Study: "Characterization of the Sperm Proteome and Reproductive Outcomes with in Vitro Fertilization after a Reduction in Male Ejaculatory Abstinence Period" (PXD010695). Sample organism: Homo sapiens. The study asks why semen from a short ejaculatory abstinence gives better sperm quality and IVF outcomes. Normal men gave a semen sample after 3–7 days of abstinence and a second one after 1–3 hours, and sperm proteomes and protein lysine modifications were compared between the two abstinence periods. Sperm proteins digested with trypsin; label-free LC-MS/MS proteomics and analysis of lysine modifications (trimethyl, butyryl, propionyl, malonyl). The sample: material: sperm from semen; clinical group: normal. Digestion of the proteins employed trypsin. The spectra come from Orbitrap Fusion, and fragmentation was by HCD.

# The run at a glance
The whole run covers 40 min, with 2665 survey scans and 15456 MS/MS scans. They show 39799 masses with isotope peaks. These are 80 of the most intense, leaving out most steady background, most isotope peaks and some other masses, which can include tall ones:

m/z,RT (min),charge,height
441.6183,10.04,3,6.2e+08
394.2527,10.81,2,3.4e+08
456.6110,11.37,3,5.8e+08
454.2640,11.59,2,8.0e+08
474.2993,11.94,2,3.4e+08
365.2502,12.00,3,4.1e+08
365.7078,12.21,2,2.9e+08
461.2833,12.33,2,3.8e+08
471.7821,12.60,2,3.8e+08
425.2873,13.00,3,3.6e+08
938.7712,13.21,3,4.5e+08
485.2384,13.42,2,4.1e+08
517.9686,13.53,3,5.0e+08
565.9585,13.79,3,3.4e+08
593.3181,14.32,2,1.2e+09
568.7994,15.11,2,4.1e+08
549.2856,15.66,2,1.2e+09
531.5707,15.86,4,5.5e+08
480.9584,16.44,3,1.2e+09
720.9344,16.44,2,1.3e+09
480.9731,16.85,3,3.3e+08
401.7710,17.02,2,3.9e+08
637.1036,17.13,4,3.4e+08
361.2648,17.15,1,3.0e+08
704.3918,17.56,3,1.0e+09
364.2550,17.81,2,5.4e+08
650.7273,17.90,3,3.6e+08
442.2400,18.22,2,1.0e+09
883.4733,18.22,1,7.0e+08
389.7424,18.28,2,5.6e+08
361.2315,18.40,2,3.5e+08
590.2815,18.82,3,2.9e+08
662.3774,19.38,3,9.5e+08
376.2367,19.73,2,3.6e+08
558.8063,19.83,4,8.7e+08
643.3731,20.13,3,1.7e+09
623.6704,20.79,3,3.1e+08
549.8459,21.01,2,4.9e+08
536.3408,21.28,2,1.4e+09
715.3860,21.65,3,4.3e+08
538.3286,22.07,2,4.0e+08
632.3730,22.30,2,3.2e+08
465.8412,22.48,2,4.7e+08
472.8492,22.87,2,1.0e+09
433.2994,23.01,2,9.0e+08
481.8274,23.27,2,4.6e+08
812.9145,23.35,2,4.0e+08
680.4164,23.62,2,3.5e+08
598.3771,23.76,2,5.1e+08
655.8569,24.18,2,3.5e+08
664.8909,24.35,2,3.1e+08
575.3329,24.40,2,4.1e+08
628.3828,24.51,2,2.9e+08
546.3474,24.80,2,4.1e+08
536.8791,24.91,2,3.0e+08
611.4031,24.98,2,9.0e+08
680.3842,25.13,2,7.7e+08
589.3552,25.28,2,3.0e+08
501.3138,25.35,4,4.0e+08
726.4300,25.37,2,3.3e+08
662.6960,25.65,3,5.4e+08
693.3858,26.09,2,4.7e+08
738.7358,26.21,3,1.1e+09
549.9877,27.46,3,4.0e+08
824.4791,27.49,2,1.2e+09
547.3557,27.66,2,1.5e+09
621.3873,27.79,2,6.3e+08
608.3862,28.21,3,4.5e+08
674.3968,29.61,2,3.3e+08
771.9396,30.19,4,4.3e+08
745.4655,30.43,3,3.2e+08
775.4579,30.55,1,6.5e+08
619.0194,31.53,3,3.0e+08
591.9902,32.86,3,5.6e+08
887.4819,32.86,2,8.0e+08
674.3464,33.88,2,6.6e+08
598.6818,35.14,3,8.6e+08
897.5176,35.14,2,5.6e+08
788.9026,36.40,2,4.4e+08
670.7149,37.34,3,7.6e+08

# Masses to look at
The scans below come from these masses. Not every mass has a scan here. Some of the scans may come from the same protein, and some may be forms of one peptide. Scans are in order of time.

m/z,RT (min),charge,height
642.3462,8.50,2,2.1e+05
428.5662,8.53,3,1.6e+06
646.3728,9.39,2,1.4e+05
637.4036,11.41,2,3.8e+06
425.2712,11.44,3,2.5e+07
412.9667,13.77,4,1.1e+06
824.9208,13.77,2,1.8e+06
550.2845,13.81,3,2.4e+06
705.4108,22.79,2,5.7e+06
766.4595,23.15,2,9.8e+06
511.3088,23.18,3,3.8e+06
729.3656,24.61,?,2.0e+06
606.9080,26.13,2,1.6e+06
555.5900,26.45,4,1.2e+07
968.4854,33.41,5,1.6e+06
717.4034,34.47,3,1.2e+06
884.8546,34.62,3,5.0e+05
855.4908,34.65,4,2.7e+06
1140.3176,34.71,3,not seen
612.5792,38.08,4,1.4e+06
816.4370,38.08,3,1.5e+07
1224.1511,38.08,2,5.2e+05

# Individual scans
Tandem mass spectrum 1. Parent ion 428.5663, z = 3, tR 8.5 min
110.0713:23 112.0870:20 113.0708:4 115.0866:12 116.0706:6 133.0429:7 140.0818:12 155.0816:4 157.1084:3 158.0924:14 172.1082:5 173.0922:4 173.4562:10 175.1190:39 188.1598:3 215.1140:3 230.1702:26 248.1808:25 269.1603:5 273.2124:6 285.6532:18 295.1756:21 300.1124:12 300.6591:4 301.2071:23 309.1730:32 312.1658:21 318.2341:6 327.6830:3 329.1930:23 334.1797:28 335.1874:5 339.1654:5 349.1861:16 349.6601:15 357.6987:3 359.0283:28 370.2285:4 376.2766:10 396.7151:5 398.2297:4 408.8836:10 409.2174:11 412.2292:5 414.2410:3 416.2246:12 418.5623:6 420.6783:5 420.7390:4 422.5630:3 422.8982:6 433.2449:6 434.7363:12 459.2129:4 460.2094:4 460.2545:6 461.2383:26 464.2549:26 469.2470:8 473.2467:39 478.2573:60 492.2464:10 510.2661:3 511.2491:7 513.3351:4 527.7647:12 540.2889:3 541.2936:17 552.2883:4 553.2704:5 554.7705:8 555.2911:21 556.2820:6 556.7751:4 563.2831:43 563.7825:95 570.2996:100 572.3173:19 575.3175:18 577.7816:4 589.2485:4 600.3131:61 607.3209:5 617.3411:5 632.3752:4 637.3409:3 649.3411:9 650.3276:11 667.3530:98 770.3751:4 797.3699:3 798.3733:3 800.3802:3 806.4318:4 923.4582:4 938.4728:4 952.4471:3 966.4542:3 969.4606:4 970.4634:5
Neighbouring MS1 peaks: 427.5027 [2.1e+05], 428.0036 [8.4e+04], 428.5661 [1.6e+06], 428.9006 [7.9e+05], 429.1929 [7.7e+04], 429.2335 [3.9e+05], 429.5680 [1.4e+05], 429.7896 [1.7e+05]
Matches:
  [+229.1629]-AC[+57.0215]RPPGSPGR (99%)
Source protein: Protein phosphatase 1 regulatory subunit 3D (PPP1R3D, O95685)
Marked peaks: y1 (175.1190), y3 (329.1930), y4 (416.2246), y5 (473.2467), y6 (570.2996), y6++ (285.6532), y7 (667.3530), y7++ (334.1797), y8++ (412.2292), y9++ (492.2464), b1 (301.2071), b2 (461.2383), b3 (617.3411), b3++ (309.1730), b4++ (357.6987), b6++ (434.7363), b7++ (478.2573), b9++ (555.2911), y1-H2O (157.1084), y1-NH3 (158.0924), y2-NH3 (215.1140), y3-NH3 (312.1658), y6-H2O (552.2883), y6-NH3 (553.2704), y7-H2O (649.3411), y7-NH3 (650.3276), y8-NH3 (806.4318), y9-NH3 (966.4542), b3-NH3 (600.3131), b3-NH3++ (300.6591), b4-NH3++ (349.1861), b7-NH3 (938.4728), b7-H2O++ (469.2470), a1 (273.2124), a2 (433.2449), parent-H2O+++ (422.5630), PG internal (155.0816), PPGS internal (339.1654), imm R-NH3 (112.0870), imm C(cam) (133.0429), cleaved tag (230.1702)

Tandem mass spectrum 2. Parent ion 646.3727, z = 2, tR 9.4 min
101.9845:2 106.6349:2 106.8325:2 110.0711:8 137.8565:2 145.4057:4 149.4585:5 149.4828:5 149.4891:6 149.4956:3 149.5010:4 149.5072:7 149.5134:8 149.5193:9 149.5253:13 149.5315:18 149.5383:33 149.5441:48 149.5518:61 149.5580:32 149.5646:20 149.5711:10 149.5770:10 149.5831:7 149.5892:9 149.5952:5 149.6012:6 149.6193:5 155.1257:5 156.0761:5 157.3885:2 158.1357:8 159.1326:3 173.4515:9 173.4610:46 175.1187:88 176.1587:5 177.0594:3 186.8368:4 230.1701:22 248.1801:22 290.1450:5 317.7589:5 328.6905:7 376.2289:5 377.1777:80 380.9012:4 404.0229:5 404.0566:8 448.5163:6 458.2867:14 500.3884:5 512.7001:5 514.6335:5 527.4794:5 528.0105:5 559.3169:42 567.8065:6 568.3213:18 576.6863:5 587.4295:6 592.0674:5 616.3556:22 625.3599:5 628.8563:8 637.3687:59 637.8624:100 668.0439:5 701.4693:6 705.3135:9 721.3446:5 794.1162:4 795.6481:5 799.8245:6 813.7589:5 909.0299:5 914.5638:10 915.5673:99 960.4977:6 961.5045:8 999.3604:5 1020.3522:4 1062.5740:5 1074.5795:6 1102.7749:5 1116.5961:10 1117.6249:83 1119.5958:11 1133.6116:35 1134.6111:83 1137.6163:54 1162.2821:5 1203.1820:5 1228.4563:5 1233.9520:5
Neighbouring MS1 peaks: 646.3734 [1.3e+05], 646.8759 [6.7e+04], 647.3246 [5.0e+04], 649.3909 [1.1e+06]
Matches:
  [+229.1629]-K[+229.1629]NVDSDR (80%)
  another sequence or form (20%)
Source protein: ADP-ribosylation factor GTPase-activating protein 3 (ARFGAP3, Q9NP61), if the peptide is right
Marked peaks: y1 (175.1187), y2 (290.1450), y3 (377.1777), y6 (705.3135), b1 (587.4295), b2 (701.4693), b4 (915.5673), b4++ (458.2867), b6 (1117.6249), b6++ (559.3169), parent-H2O++ (637.3687), parent-NH3++ (637.8624), cleaved tag (230.1701)

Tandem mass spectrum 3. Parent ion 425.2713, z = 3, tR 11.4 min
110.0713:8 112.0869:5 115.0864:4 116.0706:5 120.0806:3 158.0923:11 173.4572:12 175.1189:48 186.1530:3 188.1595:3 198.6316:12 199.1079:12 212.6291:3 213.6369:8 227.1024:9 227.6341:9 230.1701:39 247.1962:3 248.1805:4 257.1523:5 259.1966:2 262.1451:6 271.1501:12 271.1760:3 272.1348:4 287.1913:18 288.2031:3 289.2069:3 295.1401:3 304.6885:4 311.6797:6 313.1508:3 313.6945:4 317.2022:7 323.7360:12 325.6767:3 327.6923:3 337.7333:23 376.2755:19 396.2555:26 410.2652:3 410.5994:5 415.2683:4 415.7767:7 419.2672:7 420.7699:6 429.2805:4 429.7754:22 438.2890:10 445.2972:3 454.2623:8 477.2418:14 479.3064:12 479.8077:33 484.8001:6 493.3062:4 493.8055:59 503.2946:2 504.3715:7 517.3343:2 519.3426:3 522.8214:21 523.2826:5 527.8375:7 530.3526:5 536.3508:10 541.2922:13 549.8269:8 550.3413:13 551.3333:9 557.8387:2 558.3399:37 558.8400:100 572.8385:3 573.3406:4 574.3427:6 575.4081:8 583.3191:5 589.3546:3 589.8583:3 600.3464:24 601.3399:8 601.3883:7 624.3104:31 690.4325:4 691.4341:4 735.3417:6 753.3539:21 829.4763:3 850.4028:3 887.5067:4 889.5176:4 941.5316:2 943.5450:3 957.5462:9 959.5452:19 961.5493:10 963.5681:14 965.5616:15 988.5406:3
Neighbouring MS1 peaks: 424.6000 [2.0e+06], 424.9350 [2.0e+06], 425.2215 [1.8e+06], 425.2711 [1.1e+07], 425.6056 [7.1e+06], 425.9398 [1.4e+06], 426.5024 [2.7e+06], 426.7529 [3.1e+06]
Matches:
  [+229.1629]-SK[+229.1629]PSQIR (99%)
Source protein: Cylicin-2 (CYLC2, Q14093)
Marked peaks: y1 (175.1189), y2 (288.2031), y4 (503.2946), y5 (600.3464), y6++ (479.3064), b1 (317.2022), b2++ (337.7333), b4++ (429.7754), b5++ (493.8055), y1-NH3 (158.0923), y2-NH3 (271.1760), y5-NH3 (583.3191), b4-H2O++ (420.7699), b5-H2O++ (484.8001), a1 (289.2069), parent-H2O+++ (419.2672), PSQ-H2O internal (295.1401), PSQ internal (313.1508), imm R-NH3 (112.0869), cleaved tag (230.1701)
Likely also present: [+229.1629]-GHPEFSTNR (3+), giving y4 (477.2418), y5 (624.3104), y6 (753.3539), y7 (850.4028)

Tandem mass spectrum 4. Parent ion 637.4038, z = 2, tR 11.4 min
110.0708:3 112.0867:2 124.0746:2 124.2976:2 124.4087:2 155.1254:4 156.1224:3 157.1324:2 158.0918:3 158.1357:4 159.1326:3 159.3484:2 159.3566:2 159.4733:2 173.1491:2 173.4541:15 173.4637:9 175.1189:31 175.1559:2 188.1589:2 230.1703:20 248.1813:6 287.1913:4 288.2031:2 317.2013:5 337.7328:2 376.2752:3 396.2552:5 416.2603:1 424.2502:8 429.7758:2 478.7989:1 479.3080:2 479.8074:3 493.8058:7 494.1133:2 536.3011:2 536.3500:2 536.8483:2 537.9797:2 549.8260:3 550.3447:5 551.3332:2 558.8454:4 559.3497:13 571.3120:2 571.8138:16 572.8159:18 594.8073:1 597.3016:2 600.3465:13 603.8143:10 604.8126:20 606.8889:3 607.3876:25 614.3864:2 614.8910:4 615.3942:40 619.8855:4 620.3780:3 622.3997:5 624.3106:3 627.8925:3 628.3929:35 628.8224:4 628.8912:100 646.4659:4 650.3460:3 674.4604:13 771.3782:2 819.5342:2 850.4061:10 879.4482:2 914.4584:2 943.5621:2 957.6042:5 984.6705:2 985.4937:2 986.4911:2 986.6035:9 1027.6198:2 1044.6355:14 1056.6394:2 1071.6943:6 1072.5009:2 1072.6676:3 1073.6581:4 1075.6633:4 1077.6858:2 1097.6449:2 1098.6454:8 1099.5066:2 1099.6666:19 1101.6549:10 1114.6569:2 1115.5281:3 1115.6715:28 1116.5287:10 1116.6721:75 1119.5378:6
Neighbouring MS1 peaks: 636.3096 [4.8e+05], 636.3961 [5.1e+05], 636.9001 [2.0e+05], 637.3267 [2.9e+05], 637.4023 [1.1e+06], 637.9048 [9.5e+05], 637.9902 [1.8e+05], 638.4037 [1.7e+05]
Same neutral mass as scan 3, at another charge and at about the same time. The peaks in common include that scan's b1, b4++, b5++, y1, y2, y5 and y6++.
Matches:
  [+229.1629]-SK[+229.1629]PSQIR (80%)
  another sequence or form (20%)
Source protein: Cylicin-2 (CYLC2, Q14093), if the peptide is right
Marked peaks: y1 (175.1189), y2 (288.2031), y3 (416.2603), y5 (600.3465), y6 (957.6042), y6++ (479.3080), b1 (317.2013), b2 (674.4604), b4++ (429.7758), b5 (986.6035), b5++ (493.8058), b6++ (550.3447), y1-NH3 (158.0918), a2 (646.4659), parent-H2O++ (628.3929), parent-NH3++ (628.8912), imm R-NH3 (112.0867), cleaved tag (230.1703)
Likely also present: [+229.1629]-GHPEFSTNR (2+), giving b2 (424.2502), y5 (624.3106), b4 (650.3460), y7 (850.4061), b7 (985.4937)

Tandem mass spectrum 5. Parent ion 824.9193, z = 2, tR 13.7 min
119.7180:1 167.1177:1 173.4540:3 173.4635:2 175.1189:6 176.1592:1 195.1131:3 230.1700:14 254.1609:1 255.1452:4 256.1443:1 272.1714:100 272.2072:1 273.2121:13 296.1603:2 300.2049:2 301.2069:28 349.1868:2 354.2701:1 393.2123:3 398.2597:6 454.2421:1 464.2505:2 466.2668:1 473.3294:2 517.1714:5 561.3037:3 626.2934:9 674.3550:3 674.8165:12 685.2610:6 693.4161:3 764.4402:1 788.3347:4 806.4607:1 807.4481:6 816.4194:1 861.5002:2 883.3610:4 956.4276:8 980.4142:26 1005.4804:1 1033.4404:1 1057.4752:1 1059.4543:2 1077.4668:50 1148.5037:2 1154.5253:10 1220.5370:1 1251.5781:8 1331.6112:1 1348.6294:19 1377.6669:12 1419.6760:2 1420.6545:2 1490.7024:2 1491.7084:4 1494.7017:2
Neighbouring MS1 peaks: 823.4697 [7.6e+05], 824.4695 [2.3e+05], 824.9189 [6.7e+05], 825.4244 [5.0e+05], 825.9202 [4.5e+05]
Matches:
  [+229.1629]-APPPTPAPSGC[+57.0215]DPR (99%)
Source protein: Protein phosphatase 1 regulatory subunit 3D (PPP1R3D, O95685)
Marked peaks: y1 (175.1189), y2 (272.1714), y7 (788.3347), y9 (956.4276), y10 (1057.4752), y11 (1154.5253), y12 (1251.5781), y12++ (626.2934), y13 (1348.6294), y13++ (674.8165), b1 (301.2069), b2 (398.2597), b5 (693.4161), b7 (861.5002), b12 (1377.6669), y2-H2O (254.1609), y2-NH3 (255.1452), y13-NH3 (1331.6112), a1 (273.2121), PP-CO internal (167.1177), PP internal (195.1131), PPT internal (296.1603), PPPT internal (393.2123), PPTPA internal (464.2505), PSGC[+57.0215]D internal (517.1714), PPPTPA internal (561.3037), cleaved tag (230.1700)

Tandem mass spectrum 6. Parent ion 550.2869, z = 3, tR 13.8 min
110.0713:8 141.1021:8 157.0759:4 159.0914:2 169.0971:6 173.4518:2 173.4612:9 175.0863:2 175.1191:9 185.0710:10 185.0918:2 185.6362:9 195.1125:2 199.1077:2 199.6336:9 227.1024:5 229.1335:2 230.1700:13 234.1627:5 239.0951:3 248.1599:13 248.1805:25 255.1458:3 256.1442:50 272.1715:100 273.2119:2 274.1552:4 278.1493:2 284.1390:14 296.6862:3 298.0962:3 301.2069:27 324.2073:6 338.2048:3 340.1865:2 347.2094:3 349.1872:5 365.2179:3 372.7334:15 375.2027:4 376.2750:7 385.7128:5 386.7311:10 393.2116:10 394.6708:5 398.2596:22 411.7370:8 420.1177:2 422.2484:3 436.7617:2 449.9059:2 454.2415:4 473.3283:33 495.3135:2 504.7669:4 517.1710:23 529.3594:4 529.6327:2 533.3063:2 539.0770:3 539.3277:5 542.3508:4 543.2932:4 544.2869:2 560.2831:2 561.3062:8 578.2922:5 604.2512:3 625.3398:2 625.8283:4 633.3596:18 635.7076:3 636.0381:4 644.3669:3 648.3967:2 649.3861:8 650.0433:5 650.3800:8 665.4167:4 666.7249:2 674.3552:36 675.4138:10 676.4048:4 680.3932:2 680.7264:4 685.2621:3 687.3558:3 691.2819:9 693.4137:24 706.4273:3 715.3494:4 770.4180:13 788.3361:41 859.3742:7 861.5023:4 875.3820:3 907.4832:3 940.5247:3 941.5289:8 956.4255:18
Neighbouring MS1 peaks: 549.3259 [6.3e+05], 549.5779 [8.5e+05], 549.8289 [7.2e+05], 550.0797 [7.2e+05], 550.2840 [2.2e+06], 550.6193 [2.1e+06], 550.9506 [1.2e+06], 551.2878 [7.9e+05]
The same neutral mass as scan 5, at another charge and at about the same time. Shared peaks include that scan's b1, b2, b5, b7, y1, y2, y7 and y9.
Matches:
  [+229.1629]-APPPTPAPSGC[+57.0215]DPR (90%)
Source protein: Protein phosphatase 1 regulatory subunit 3D (PPP1R3D, O95685)
Marked peaks: y1 (175.1191), y2 (272.1715), y5 (604.2512), y6 (691.2819), y7 (788.3361), y7++ (394.6708), y8 (859.3742), y9 (956.4255), b1 (301.2069), b2 (398.2596), b3 (495.3135), b5 (693.4137), b7 (861.5023), y2-NH3 (255.1458), a1 (273.2119), a5 (665.4167), PPPT internal (393.2116), SGC[+57.0215]D internal (420.1177), PSGC[+57.0215]D internal (517.1710), PPPTPA internal (561.3062), cleaved tag (230.1700)

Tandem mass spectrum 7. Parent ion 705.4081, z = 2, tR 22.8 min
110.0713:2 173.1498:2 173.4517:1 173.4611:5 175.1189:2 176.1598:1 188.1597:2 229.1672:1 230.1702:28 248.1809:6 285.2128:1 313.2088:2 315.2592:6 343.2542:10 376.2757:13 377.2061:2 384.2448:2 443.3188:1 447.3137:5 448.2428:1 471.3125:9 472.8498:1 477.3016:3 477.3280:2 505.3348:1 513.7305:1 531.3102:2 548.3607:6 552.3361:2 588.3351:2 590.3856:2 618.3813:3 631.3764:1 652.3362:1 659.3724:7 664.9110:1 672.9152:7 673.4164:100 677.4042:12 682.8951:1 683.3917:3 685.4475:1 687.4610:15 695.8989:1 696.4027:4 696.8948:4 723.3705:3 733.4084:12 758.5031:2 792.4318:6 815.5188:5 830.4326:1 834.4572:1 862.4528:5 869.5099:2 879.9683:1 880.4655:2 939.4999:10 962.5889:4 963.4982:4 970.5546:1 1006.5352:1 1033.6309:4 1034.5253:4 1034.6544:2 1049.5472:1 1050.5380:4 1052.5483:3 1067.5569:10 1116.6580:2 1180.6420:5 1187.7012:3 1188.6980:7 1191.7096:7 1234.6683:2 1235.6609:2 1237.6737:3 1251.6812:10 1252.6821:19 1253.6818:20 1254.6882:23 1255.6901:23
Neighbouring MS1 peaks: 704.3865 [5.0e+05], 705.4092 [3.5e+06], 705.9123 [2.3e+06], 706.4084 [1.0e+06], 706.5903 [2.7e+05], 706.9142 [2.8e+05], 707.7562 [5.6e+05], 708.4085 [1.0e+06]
Matches:
  [+229.1629]-LQFDETAK[+229.1629] (99%)
Source protein: RIB43A-like with coiled-coils protein 2 (RIBC2, Q9H4K1)
Marked peaks: y1 (376.2757), y2 (447.3137), y3 (548.3607), y4 (677.4042), y5 (792.4318), y6 (939.4999), y7 (1067.5569), b1 (343.2542), b2 (471.3125), b3 (618.3813), b4 (733.4084), b5 (862.4528), b6 (963.4982), y7-H2O (1049.5472), y7-NH3 (1050.5380), a1 (315.2592), a2 (443.3188), a3 (590.3856), a5 (834.4572), parent-H2O++ (696.4027), parent-NH3++ (696.8948), cleaved tag (230.1702)

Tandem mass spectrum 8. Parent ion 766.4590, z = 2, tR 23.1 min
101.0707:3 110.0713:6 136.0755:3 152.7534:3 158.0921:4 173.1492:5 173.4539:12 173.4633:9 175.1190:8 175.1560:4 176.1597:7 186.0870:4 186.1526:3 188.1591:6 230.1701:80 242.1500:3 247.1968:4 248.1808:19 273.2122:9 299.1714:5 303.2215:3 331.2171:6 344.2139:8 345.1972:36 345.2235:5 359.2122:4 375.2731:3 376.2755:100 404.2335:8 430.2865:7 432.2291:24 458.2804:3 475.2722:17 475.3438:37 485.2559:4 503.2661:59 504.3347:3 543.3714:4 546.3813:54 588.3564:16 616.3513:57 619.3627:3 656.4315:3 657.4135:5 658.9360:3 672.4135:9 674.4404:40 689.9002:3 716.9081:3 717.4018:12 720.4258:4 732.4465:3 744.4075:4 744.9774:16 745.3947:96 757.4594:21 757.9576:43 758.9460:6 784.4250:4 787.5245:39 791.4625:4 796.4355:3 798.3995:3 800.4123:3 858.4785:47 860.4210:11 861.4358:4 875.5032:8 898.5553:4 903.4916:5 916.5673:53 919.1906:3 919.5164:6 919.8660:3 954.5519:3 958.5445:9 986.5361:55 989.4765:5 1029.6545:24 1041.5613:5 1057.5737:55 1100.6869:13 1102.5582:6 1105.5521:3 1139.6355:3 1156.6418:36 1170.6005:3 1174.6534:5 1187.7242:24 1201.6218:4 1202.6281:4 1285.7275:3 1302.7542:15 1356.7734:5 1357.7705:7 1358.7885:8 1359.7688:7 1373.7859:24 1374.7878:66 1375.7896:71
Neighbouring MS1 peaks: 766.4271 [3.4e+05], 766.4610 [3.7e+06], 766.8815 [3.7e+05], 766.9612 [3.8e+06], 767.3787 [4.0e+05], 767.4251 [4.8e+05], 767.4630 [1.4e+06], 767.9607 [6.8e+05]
Matches:
  [+229.1629]-DSAIELQAVK[+229.1629] (99%)
Source protein: Cylicin-2 (CYLC2, Q14093)
Marked peaks: y1 (376.2755), y2 (475.3438), y3 (546.3813), y4 (674.4404), y5 (787.5245), y6 (916.5673), y7 (1029.6545), y8 (1100.6869), y9 (1187.7242), b1 (345.1972), b2 (432.2291), b3 (503.2661), b4 (616.3513), b5 (745.3947), b6 (858.4785), b7 (986.5361), b8 (1057.5737), b9 (1156.6418), y4-H2O (656.4315), y4-NH3 (657.4135), y6-H2O (898.5553), b3-H2O (485.2559), a2 (404.2335), a3 (475.2722), a4 (588.3564), a5 (717.4018), a7 (958.5445), parent-H2O++ (757.4594), LQ internal (242.1500), QAV internal (299.1714), imm Q (101.0707), cleaved tag (230.1701)

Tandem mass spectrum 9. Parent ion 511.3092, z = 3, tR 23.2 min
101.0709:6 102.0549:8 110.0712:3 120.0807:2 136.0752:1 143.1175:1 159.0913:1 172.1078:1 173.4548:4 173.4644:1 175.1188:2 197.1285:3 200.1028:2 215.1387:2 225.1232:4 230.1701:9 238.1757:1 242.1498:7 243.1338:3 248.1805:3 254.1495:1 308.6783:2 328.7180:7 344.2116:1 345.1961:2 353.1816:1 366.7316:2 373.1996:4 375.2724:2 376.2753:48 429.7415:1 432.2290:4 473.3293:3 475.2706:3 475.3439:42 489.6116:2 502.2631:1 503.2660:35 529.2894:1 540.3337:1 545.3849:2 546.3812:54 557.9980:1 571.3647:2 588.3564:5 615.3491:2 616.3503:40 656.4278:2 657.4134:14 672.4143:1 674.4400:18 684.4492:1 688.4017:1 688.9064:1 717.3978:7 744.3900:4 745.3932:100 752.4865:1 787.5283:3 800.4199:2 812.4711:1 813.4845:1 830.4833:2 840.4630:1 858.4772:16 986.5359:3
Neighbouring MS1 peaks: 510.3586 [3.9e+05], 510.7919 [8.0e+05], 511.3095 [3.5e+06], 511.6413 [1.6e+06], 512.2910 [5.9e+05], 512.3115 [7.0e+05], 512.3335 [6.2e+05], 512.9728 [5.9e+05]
Same neutral mass as scan 8, at another charge and at about the same time. Shared peaks include scan 8's b5, b6, b7, y1, y2, y3, y4 and y5.
Matches:
  [+229.1629]-DSAIELQAVK[+229.1629] (99%)
Source protein: Cylicin-2 (CYLC2, Q14093)
Marked peaks: y1 (376.2753), y2 (475.3439), y2++ (238.1757), y3 (546.3812), y4 (674.4400), y5 (787.5283), b1 (345.1961), b2 (432.2290), b3 (503.2660), b4 (616.3503), b5 (745.3932), b6 (858.4772), b7 (986.5359), y4-H2O (656.4278), y4-NH3 (657.4134), b6-H2O (840.4630), a3 (475.2706), a4 (588.3564), a5 (717.3978), a6 (830.4833), QA-CO internal (172.1078), QA internal (200.1028), IE-CO internal (215.1387), IE-H2O internal (225.1232), LQ internal (242.1498), IE internal (243.1338), imm Q (101.0709), imm E (102.0549), cleaved tag (230.1701)

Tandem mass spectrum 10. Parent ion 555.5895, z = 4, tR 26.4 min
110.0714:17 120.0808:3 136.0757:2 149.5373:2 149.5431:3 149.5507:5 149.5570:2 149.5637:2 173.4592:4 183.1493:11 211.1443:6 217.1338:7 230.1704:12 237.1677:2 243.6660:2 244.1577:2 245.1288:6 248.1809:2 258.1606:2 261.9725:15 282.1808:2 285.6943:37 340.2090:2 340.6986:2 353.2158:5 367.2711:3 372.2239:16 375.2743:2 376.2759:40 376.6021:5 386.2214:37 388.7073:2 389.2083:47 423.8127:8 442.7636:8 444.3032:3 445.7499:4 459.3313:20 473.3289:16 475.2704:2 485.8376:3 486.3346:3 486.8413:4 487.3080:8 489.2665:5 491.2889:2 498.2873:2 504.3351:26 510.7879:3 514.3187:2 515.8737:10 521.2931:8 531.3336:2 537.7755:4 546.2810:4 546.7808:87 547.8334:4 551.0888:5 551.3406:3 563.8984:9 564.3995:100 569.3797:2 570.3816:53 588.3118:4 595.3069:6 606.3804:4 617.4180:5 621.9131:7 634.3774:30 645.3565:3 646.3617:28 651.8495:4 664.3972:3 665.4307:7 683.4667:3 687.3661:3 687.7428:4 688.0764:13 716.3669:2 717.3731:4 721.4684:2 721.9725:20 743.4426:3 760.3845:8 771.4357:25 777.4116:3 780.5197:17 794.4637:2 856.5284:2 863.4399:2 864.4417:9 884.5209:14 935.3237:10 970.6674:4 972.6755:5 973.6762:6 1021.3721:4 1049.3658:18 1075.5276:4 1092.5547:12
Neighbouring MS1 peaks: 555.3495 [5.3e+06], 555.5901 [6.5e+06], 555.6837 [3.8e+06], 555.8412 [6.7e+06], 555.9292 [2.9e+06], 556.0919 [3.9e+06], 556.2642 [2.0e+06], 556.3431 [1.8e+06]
Matches:
  [+229.1629]-REFDLSDPLALK[+229.1629]K[+229.1629] (99%)
Source protein: RIB43A-like with coiled-coils protein 2 (RIBC2, Q9H4K1)
Marked peaks: y1 (376.2759), y2++ (367.2711), y3++ (423.8127), y4++ (459.3313), y5++ (515.8737), y6++ (564.3995), y6+++ (376.6021), y7++ (621.9131), y8++ (665.4307), y9++ (721.9725), b2++ (258.1606), b4 (777.4116), b4++ (389.2083), b5++ (445.7499), b6++ (489.2665), b7 (1092.5547), b7++ (546.7808), b8++ (595.3069), b9++ (651.8495), b10++ (687.3661), b2-NH3 (498.2873), b3-NH3 (645.3565), b4-NH3 (760.3845), b7-NH3 (1075.5276), b7-H2O++ (537.7755), parent-H2O++++ (551.0888), PL-CO internal (183.1493), PL internal (211.1443), PLA internal (282.1808), imm F (120.0808), cleaved tag (230.1704), parent-H2O++++ iso1 (551.3406)
Likely also present: [+229.1629]-YQIHIPLPPK[+229.1629] (3+), giving y2 (473.3289), b2 (521.2931), y3 (570.3816), b3 (634.3774), y4 (683.4667), b4 (771.4357), y5 (780.5197), b5 (884.5209)

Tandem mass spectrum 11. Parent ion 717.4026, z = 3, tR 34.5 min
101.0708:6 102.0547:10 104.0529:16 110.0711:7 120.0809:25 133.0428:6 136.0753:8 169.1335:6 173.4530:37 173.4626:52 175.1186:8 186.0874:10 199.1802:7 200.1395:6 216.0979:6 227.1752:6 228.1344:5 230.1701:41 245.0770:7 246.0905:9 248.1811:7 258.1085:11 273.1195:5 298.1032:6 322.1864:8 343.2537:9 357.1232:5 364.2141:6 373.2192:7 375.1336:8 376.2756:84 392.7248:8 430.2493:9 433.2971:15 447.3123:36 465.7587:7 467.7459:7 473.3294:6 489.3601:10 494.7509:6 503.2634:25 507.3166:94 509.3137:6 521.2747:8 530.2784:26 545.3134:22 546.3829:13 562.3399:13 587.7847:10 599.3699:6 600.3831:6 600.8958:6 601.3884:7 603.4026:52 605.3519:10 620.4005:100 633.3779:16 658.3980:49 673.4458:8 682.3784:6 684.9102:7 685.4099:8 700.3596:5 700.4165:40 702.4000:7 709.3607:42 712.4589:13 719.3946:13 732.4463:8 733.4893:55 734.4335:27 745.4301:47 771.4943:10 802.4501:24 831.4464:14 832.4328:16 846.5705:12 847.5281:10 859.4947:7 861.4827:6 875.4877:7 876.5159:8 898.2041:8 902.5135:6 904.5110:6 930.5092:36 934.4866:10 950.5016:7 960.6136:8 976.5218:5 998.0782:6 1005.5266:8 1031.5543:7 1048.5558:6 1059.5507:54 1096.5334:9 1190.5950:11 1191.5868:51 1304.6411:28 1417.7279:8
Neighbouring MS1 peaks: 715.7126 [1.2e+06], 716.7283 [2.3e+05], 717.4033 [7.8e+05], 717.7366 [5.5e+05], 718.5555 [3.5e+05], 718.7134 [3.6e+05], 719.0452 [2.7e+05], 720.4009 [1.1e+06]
Matches:
  [+229.1629]-LSDISGQEMNLLLMK[+229.1629] (99%)
Source protein: Focadhesin (FOCAD, Q5VW36)
Marked peaks: y1 (376.2756), y2 (507.3166), y3 (620.4005), y4 (733.4893), y5 (846.5705), y6 (960.6136), b1 (343.2537), b3 (545.3134), b4 (658.3980), b5 (745.4301), b6 (802.4501), b7 (930.5092), b8 (1059.5507), b9 (1190.5950), b10 (1304.6411), b11 (1417.7279), a7 (902.5135), a8 (1031.5543), SGQ internal (273.1195), EMN-H2O internal (357.1232), EMN internal (375.1336), imm Q (101.0708), imm E (102.0547), imm M (104.0529), cleaved tag (230.1701)

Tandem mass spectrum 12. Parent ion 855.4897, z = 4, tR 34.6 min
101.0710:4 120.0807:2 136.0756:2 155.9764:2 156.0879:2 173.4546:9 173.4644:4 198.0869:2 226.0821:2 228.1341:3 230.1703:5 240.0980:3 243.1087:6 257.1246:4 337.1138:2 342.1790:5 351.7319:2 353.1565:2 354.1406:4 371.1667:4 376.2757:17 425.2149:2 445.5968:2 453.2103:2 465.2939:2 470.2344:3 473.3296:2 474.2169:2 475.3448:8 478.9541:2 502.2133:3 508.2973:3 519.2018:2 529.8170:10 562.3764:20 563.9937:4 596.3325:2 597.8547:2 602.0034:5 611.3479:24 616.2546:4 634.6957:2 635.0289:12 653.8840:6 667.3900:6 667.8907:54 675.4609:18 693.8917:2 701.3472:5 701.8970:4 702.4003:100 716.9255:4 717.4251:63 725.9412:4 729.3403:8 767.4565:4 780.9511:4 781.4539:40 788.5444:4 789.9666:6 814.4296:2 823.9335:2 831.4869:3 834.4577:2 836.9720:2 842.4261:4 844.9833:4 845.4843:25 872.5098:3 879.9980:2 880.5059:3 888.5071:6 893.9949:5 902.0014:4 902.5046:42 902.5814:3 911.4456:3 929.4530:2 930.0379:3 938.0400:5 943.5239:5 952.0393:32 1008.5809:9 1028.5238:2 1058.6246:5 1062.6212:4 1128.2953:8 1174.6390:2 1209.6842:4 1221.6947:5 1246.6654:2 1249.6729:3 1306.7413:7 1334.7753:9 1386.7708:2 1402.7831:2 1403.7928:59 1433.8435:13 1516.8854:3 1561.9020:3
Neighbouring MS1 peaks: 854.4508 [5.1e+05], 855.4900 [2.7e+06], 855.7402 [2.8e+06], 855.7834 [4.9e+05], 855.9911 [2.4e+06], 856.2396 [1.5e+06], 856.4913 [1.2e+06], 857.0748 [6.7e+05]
Matches:
  [+229.1629]-K[+229.1629]DQVEYLVQQNVIPPFC[+57.0215]NLLSVK[+229.1629] (99%)
Source protein: Importin subunit alpha-4 (KPNA3, O00505)
Marked peaks: y1 (376.2757), y2 (475.3448), y3 (562.3764), y4 (675.4609), y5 (788.5444), y6 (902.5814), y7 (1062.6212), y8 (1209.6842), y9 (1306.7413), y10 (1403.7928), y10++ (702.4003), y11 (1516.8854), b2++ (351.7319), b4++ (465.2939), b5 (1058.6246), b5++ (529.8170), b6 (1221.6947), b6++ (611.3479), b7 (1334.7753), b7++ (667.8907), b8 (1433.8435), b8++ (717.4251), b9 (1561.9020), b9++ (781.4539), b10++ (845.4843), b11++ (902.5046), b12++ (952.0393), b13++ (1008.5809), y10-NH3 (1386.7708), y10-NH3++ (693.8917), b10-NH3++ (836.9720), b11-NH3++ (893.9949), b12-NH3++ (943.5239), QV internal (228.1341), QN internal (243.1087), QQ internal (257.1246), QNV internal (342.1790), QQN internal (371.1667), VQQN internal (470.2344), PPFC[+57.0215] internal (502.2133), PFC[+57.0215]N internal (519.2018), PPFC[+57.0215]N internal (616.2546), PPFC[+57.0215]NL internal (729.3403), imm Q (101.0710), imm F (120.0807), imm Y (136.0756), cleaved tag (230.1703)

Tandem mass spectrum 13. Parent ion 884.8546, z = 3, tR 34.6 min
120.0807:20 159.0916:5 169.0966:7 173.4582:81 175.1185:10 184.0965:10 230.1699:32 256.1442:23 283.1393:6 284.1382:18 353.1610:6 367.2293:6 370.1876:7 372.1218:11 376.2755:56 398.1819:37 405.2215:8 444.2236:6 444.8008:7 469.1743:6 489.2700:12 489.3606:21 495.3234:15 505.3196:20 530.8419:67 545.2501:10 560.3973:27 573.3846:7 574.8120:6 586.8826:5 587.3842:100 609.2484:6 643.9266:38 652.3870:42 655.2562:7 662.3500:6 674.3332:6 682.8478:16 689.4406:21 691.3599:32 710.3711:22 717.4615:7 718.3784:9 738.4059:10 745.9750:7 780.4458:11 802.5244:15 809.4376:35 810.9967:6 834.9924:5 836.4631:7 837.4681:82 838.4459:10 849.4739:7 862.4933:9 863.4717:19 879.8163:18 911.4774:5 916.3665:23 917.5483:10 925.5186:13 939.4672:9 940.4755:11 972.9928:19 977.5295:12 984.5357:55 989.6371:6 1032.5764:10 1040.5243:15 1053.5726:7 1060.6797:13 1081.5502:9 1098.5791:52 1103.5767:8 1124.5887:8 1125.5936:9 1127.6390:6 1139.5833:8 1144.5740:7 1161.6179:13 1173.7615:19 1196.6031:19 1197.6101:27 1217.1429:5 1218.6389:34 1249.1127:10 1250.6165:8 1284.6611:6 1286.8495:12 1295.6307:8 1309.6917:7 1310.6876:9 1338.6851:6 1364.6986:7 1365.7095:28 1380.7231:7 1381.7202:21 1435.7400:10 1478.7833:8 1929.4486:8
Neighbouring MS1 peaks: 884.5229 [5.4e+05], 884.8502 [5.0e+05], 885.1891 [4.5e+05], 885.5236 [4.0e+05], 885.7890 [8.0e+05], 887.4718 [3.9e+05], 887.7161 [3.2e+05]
Matches:
  [+229.1629]-K[+229.1629]STITALLFGEDDLEALK[+229.1629] picked at isotope +1 (99%)
Source protein: Small G protein signaling modulator 3 (SGSM3, Q96HU1)
Marked peaks: y1 (376.2755), y2 (489.3606), y3 (560.3973), y4 (689.4406), y5 (802.5244), y6 (917.5483), y7 (1032.5764), y8 (1161.6179), y9 (1218.6389), y10 (1365.7095), y11 (1478.7833), b4++ (444.8008), b5 (989.6371), b5++ (495.3234), b6 (1060.6797), b6++ (530.8419), b7 (1173.7615), b7++ (587.3842), b8 (1286.8495), b8++ (643.9266), b9++ (717.4615), b10++ (745.9750), b13++ (925.5186), imm F (120.0807), cleaved tag (230.1699)

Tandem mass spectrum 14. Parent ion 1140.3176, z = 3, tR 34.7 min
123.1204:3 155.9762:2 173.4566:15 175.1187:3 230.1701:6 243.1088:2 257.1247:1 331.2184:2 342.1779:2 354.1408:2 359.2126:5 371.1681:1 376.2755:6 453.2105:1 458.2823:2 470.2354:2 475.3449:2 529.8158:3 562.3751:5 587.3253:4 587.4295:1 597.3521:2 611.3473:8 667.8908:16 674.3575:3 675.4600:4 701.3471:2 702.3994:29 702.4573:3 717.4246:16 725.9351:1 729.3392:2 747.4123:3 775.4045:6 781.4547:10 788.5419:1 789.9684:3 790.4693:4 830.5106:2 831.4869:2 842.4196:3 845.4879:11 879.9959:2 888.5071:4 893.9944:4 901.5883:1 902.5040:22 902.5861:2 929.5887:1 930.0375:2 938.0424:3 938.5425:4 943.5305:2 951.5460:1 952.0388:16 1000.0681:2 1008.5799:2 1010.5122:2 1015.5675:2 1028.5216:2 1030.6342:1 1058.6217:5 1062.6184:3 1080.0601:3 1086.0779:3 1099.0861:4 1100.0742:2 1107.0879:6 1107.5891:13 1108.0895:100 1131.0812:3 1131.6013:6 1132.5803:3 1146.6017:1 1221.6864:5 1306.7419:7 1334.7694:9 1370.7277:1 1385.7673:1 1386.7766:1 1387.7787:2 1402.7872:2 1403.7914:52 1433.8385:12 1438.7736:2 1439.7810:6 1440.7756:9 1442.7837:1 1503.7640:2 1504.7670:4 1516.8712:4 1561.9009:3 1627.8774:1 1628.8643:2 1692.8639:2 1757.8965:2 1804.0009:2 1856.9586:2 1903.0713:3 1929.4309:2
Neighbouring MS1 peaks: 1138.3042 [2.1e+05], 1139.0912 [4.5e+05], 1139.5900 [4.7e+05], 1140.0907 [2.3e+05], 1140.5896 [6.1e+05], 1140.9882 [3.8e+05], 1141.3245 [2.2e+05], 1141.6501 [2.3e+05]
Same neutral mass as scan 12, in a different charge state and at about the same time. Shared peaks include scan 12's y4, y5, y6, y7, y9, y10, y10++ and y11.
Matches:
  [+229.1629]-K[+229.1629]DQVEYLVQQNVIPPFC[+57.0215]NLLSVK[+229.1629] (99%)
Source protein: Importin subunit alpha-4 (KPNA3, O00505)
Marked peaks: y1 (376.2755), y2 (475.3449), y3 (562.3751), y4 (675.4600), y5 (788.5419), y6 (902.5861), y7 (1062.6184), y9 (1306.7419), y10 (1403.7914), y10++ (702.3994), y11 (1516.8712), b1 (587.4295), b2 (702.4573), b3 (830.5106), b4 (929.5887), b5 (1058.6217), b5++ (529.8158), b6 (1221.6864), b6++ (611.3473), b7 (1334.7694), b7++ (667.8908), b8 (1433.8385), b8++ (717.4246), b9 (1561.9009), b9++ (781.4547), b10++ (845.4879), b11 (1804.0009), b11++ (902.5040), b12 (1903.0713), b12++ (952.0388), b13++ (1008.5799), y10-NH3 (1386.7766), b11-NH3++ (893.9944), b12-NH3++ (943.5305), b13-NH3++ (1000.0681), a4 (901.5883), a5 (1030.6342), QN internal (243.1088), QQ internal (257.1247), QNV internal (342.1779), QQN internal (371.1681), VQQN internal (470.2354), PPFC[+57.0215]NL internal (729.3392), cleaved tag (230.1701), y10-NH3 iso1 (1387.7787)
Likely also present: [+229.1629]-EVESTPM[+15.9949]IMENIQELIR (2+), giving y1 (175.1187), b2 (458.2823), b3 (587.3253), b4 (674.3575), b5 (775.4045), b8 (1132.5803)

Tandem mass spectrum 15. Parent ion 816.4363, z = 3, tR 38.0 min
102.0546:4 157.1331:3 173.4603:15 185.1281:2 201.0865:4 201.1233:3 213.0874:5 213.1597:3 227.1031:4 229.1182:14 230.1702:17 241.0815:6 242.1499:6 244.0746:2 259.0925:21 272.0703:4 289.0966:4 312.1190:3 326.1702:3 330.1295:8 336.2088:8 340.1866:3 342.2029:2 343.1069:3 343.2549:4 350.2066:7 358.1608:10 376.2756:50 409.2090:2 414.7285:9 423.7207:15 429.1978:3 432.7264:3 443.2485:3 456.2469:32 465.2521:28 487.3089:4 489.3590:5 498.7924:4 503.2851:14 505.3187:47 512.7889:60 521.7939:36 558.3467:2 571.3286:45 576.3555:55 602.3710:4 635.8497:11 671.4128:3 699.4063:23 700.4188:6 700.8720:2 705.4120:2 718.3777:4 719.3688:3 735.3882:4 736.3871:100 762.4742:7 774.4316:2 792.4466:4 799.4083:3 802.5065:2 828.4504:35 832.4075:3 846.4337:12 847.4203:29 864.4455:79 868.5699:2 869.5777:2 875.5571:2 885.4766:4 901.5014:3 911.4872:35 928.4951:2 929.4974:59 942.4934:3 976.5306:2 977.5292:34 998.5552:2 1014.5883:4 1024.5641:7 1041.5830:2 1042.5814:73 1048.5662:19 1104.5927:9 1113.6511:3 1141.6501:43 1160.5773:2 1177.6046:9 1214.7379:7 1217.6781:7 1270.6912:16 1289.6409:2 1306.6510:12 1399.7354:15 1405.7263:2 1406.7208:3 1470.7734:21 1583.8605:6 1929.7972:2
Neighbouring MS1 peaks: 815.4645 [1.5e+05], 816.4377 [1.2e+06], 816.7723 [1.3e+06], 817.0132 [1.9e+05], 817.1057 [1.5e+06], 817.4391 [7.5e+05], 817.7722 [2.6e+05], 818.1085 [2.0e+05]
Matches:
  [+229.1629]-IC[+57.0215]PVETLVEEAIQC[+57.0215]AEK[+229.1629] (99%)
Source protein: Enoyl-CoA hydratase, mitochondrial (ECHS1, P30084)
Marked peaks: y1 (376.2756), y2 (505.3187), y3 (576.3555), y4 (736.3871), y5 (864.4455), y5++ (432.7264), y6 (977.5292), y7 (1048.5662), y8 (1177.6046), y9 (1306.6510), y10 (1405.7263), b1 (343.2549), b2 (503.2851), b4 (699.4063), b5 (828.4504), b6 (929.4974), b7 (1042.5814), b8 (1141.6501), b9 (1270.6912), b10 (1399.7354), b11 (1470.7734), b12 (1583.8605), y2-H2O (487.3089), y3-H2O (558.3467), y4-H2O (718.3777), y5-H2O (846.4337), y5-NH3 (847.4203), y5-H2O++ (423.7207), y8-NH3 (1160.5773), b6-H2O (911.4872), b7-H2O (1024.5641), a4 (671.4128), a6 (901.5014), a7 (1014.5883), a8 (1113.6511), AI-CO internal (157.1331), AI internal (185.1281), EA internal (201.0865), VE-CO internal (201.1233), LV internal (213.1597), VE internal (229.1182), EE-H2O internal (241.0815), IQ internal (242.1499), EE internal (259.0925), QC[+57.0215] internal (289.0966), EEA-H2O internal (312.1190), PVE internal (326.1702), EEA internal (330.1295), LVE internal (342.2029), VEE internal (358.1608), VEEA internal (429.1978), VETL internal (443.2485), imm E (102.0546), cleaved tag (230.1702), y10 iso1 (1406.7208)

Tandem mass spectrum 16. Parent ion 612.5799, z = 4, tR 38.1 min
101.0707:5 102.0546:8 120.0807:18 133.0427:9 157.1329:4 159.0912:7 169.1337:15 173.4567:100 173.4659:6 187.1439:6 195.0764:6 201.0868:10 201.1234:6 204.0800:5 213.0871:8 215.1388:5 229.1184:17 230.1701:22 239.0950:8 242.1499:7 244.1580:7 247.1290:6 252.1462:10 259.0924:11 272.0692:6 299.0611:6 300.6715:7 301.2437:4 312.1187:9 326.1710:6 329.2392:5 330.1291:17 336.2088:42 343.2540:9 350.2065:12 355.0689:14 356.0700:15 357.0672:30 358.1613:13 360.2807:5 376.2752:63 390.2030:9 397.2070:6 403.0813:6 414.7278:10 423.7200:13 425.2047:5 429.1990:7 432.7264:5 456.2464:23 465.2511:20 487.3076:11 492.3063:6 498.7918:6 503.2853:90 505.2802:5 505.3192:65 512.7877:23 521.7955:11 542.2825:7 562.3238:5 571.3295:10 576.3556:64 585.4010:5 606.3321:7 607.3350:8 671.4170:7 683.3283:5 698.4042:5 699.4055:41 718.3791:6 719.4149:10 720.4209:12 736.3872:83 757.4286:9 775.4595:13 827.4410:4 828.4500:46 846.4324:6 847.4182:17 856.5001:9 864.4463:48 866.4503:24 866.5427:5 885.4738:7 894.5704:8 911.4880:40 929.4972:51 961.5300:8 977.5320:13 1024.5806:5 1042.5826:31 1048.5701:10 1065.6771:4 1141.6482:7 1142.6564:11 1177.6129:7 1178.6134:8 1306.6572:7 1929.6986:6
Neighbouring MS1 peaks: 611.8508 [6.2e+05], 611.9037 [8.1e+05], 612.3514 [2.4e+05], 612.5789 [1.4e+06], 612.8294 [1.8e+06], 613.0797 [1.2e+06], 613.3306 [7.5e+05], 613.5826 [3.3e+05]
The same neutral mass as scan 15, in a different charge state and at about the same time. The peaks in common include scan 15's y3, y4, y5, y5++, y6, y7, y8 and y9.
Matches:
  [+229.1629]-IC[+57.0215]PVETLVEEAIQC[+57.0215]AEK[+229.1629] (99%)
Source protein: Enoyl-CoA hydratase, mitochondrial (ECHS1, P30084)
Marked peaks: y1 (376.2752), y2 (505.3192), y3 (576.3556), y4 (736.3872), y5 (864.4463), y5++ (432.7264), y6 (977.5320), y7 (1048.5701), y8 (1177.6129), y9 (1306.6572), b1 (343.2540), b2 (503.2853), b4 (699.4055), b5 (828.4500), b6 (929.4972), b7 (1042.5826), b8 (1141.6482), y2-H2O (487.3076), y2-H2O++ (244.1580), y4-H2O (718.3791), y5-H2O (846.4324), y5-NH3 (847.4182), y5-H2O++ (423.7200), b6-H2O (911.4880), b7-H2O (1024.5806), a4 (671.4170), TL-CO internal (187.1439), EA internal (201.0868), VE-CO internal (201.1234), TL internal (215.1388), VE internal (229.1184), IQ internal (242.1499), EE internal (259.0924), EEA-H2O internal (312.1187), PVE internal (326.1710), EEA internal (330.1291), VEE internal (358.1613), VEEA internal (429.1990), imm Q (101.0707), imm E (102.0546), imm C(cam) (133.0427), cleaved tag (230.1701), y8 iso1 (1178.6134)

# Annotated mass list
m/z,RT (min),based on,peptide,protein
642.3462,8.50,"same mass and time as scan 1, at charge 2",[+229.1629]-AC[+57.0215]RPPGSPGR,PPP1R3D
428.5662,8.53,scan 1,[+229.1629]-AC[+57.0215]RPPGSPGR,PPP1R3D
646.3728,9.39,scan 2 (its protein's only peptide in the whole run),[+229.1629]-K[+229.1629]NVDSDR (uncertain),"ARFGAP3, if the peptide is right (rests on one peptide)"
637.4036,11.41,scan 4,[+229.1629]-SK[+229.1629]PSQIR (uncertain),"CYLC2, if the peptide is right"
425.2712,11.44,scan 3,[+229.1629]-SK[+229.1629]PSQIR,CYLC2
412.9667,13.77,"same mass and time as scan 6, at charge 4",[+229.1629]-APPPTPAPSGC[+57.0215]DPR,PPP1R3D
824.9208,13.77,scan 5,[+229.1629]-APPPTPAPSGC[+57.0215]DPR,PPP1R3D
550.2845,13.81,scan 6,[+229.1629]-APPPTPAPSGC[+57.0215]DPR,PPP1R3D
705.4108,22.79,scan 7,[+229.1629]-LQFDETAK[+229.1629],RIBC2
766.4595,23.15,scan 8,[+229.1629]-DSAIELQAVK[+229.1629],CYLC2
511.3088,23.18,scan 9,[+229.1629]-DSAIELQAVK[+229.1629],CYLC2
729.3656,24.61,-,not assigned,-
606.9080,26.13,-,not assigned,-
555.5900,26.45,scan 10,[+229.1629]-REFDLSDPLALK[+229.1629]K[+229.1629],RIBC2
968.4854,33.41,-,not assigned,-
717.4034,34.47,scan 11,[+229.1629]-LSDISGQEMNLLLMK[+229.1629],FOCAD
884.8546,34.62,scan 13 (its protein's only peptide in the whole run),[+229.1629]-K[+229.1629]STITALLFGEDDLEALK[+229.1629] picked at isotope +1,SGSM3 (rests on one peptide)
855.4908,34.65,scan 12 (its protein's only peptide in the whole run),[+229.1629]-K[+229.1629]DQVEYLVQQNVIPPFC[+57.0215]NLLSVK[+229.1629],KPNA3 (rests on one peptide)
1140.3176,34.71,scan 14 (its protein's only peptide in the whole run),[+229.1629]-K[+229.1629]DQVEYLVQQNVIPPFC[+57.0215]NLLSVK[+229.1629],KPNA3 (rests on one peptide)
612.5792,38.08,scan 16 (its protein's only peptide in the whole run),[+229.1629]-IC[+57.0215]PVETLVEEAIQC[+57.0215]AEK[+229.1629],ECHS1 (rests on one peptide)
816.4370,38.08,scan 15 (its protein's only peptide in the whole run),[+229.1629]-IC[+57.0215]PVETLVEEAIQC[+57.0215]AEK[+229.1629],ECHS1 (rests on one peptide)
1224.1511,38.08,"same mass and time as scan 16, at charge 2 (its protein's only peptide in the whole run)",[+229.1629]-IC[+57.0215]PVETLVEEAIQC[+57.0215]AEK[+229.1629],ECHS1 (rests on one peptide)

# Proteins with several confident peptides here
- Scans 1, 5 and 6: 2 peptides of Protein phosphatase 1 regulatory subunit 3D (PPP1R3D, O95685). These scans cover residues 40-63 of its 299 residues.
- Scans 3, 8 and 9: 2 peptides of Cylicin-2 (CYLC2, Q14093). These scans cover residues 49-55 and 229-238 of its 348 residues. Scan 4 may belong here too.
- Scans 7 and 10: 2 peptides of RIB43A-like with coiled-coils protein 2 (RIBC2, Q9H4K1). These scans cover residues 113-125 and 194-201 of its 382 residues.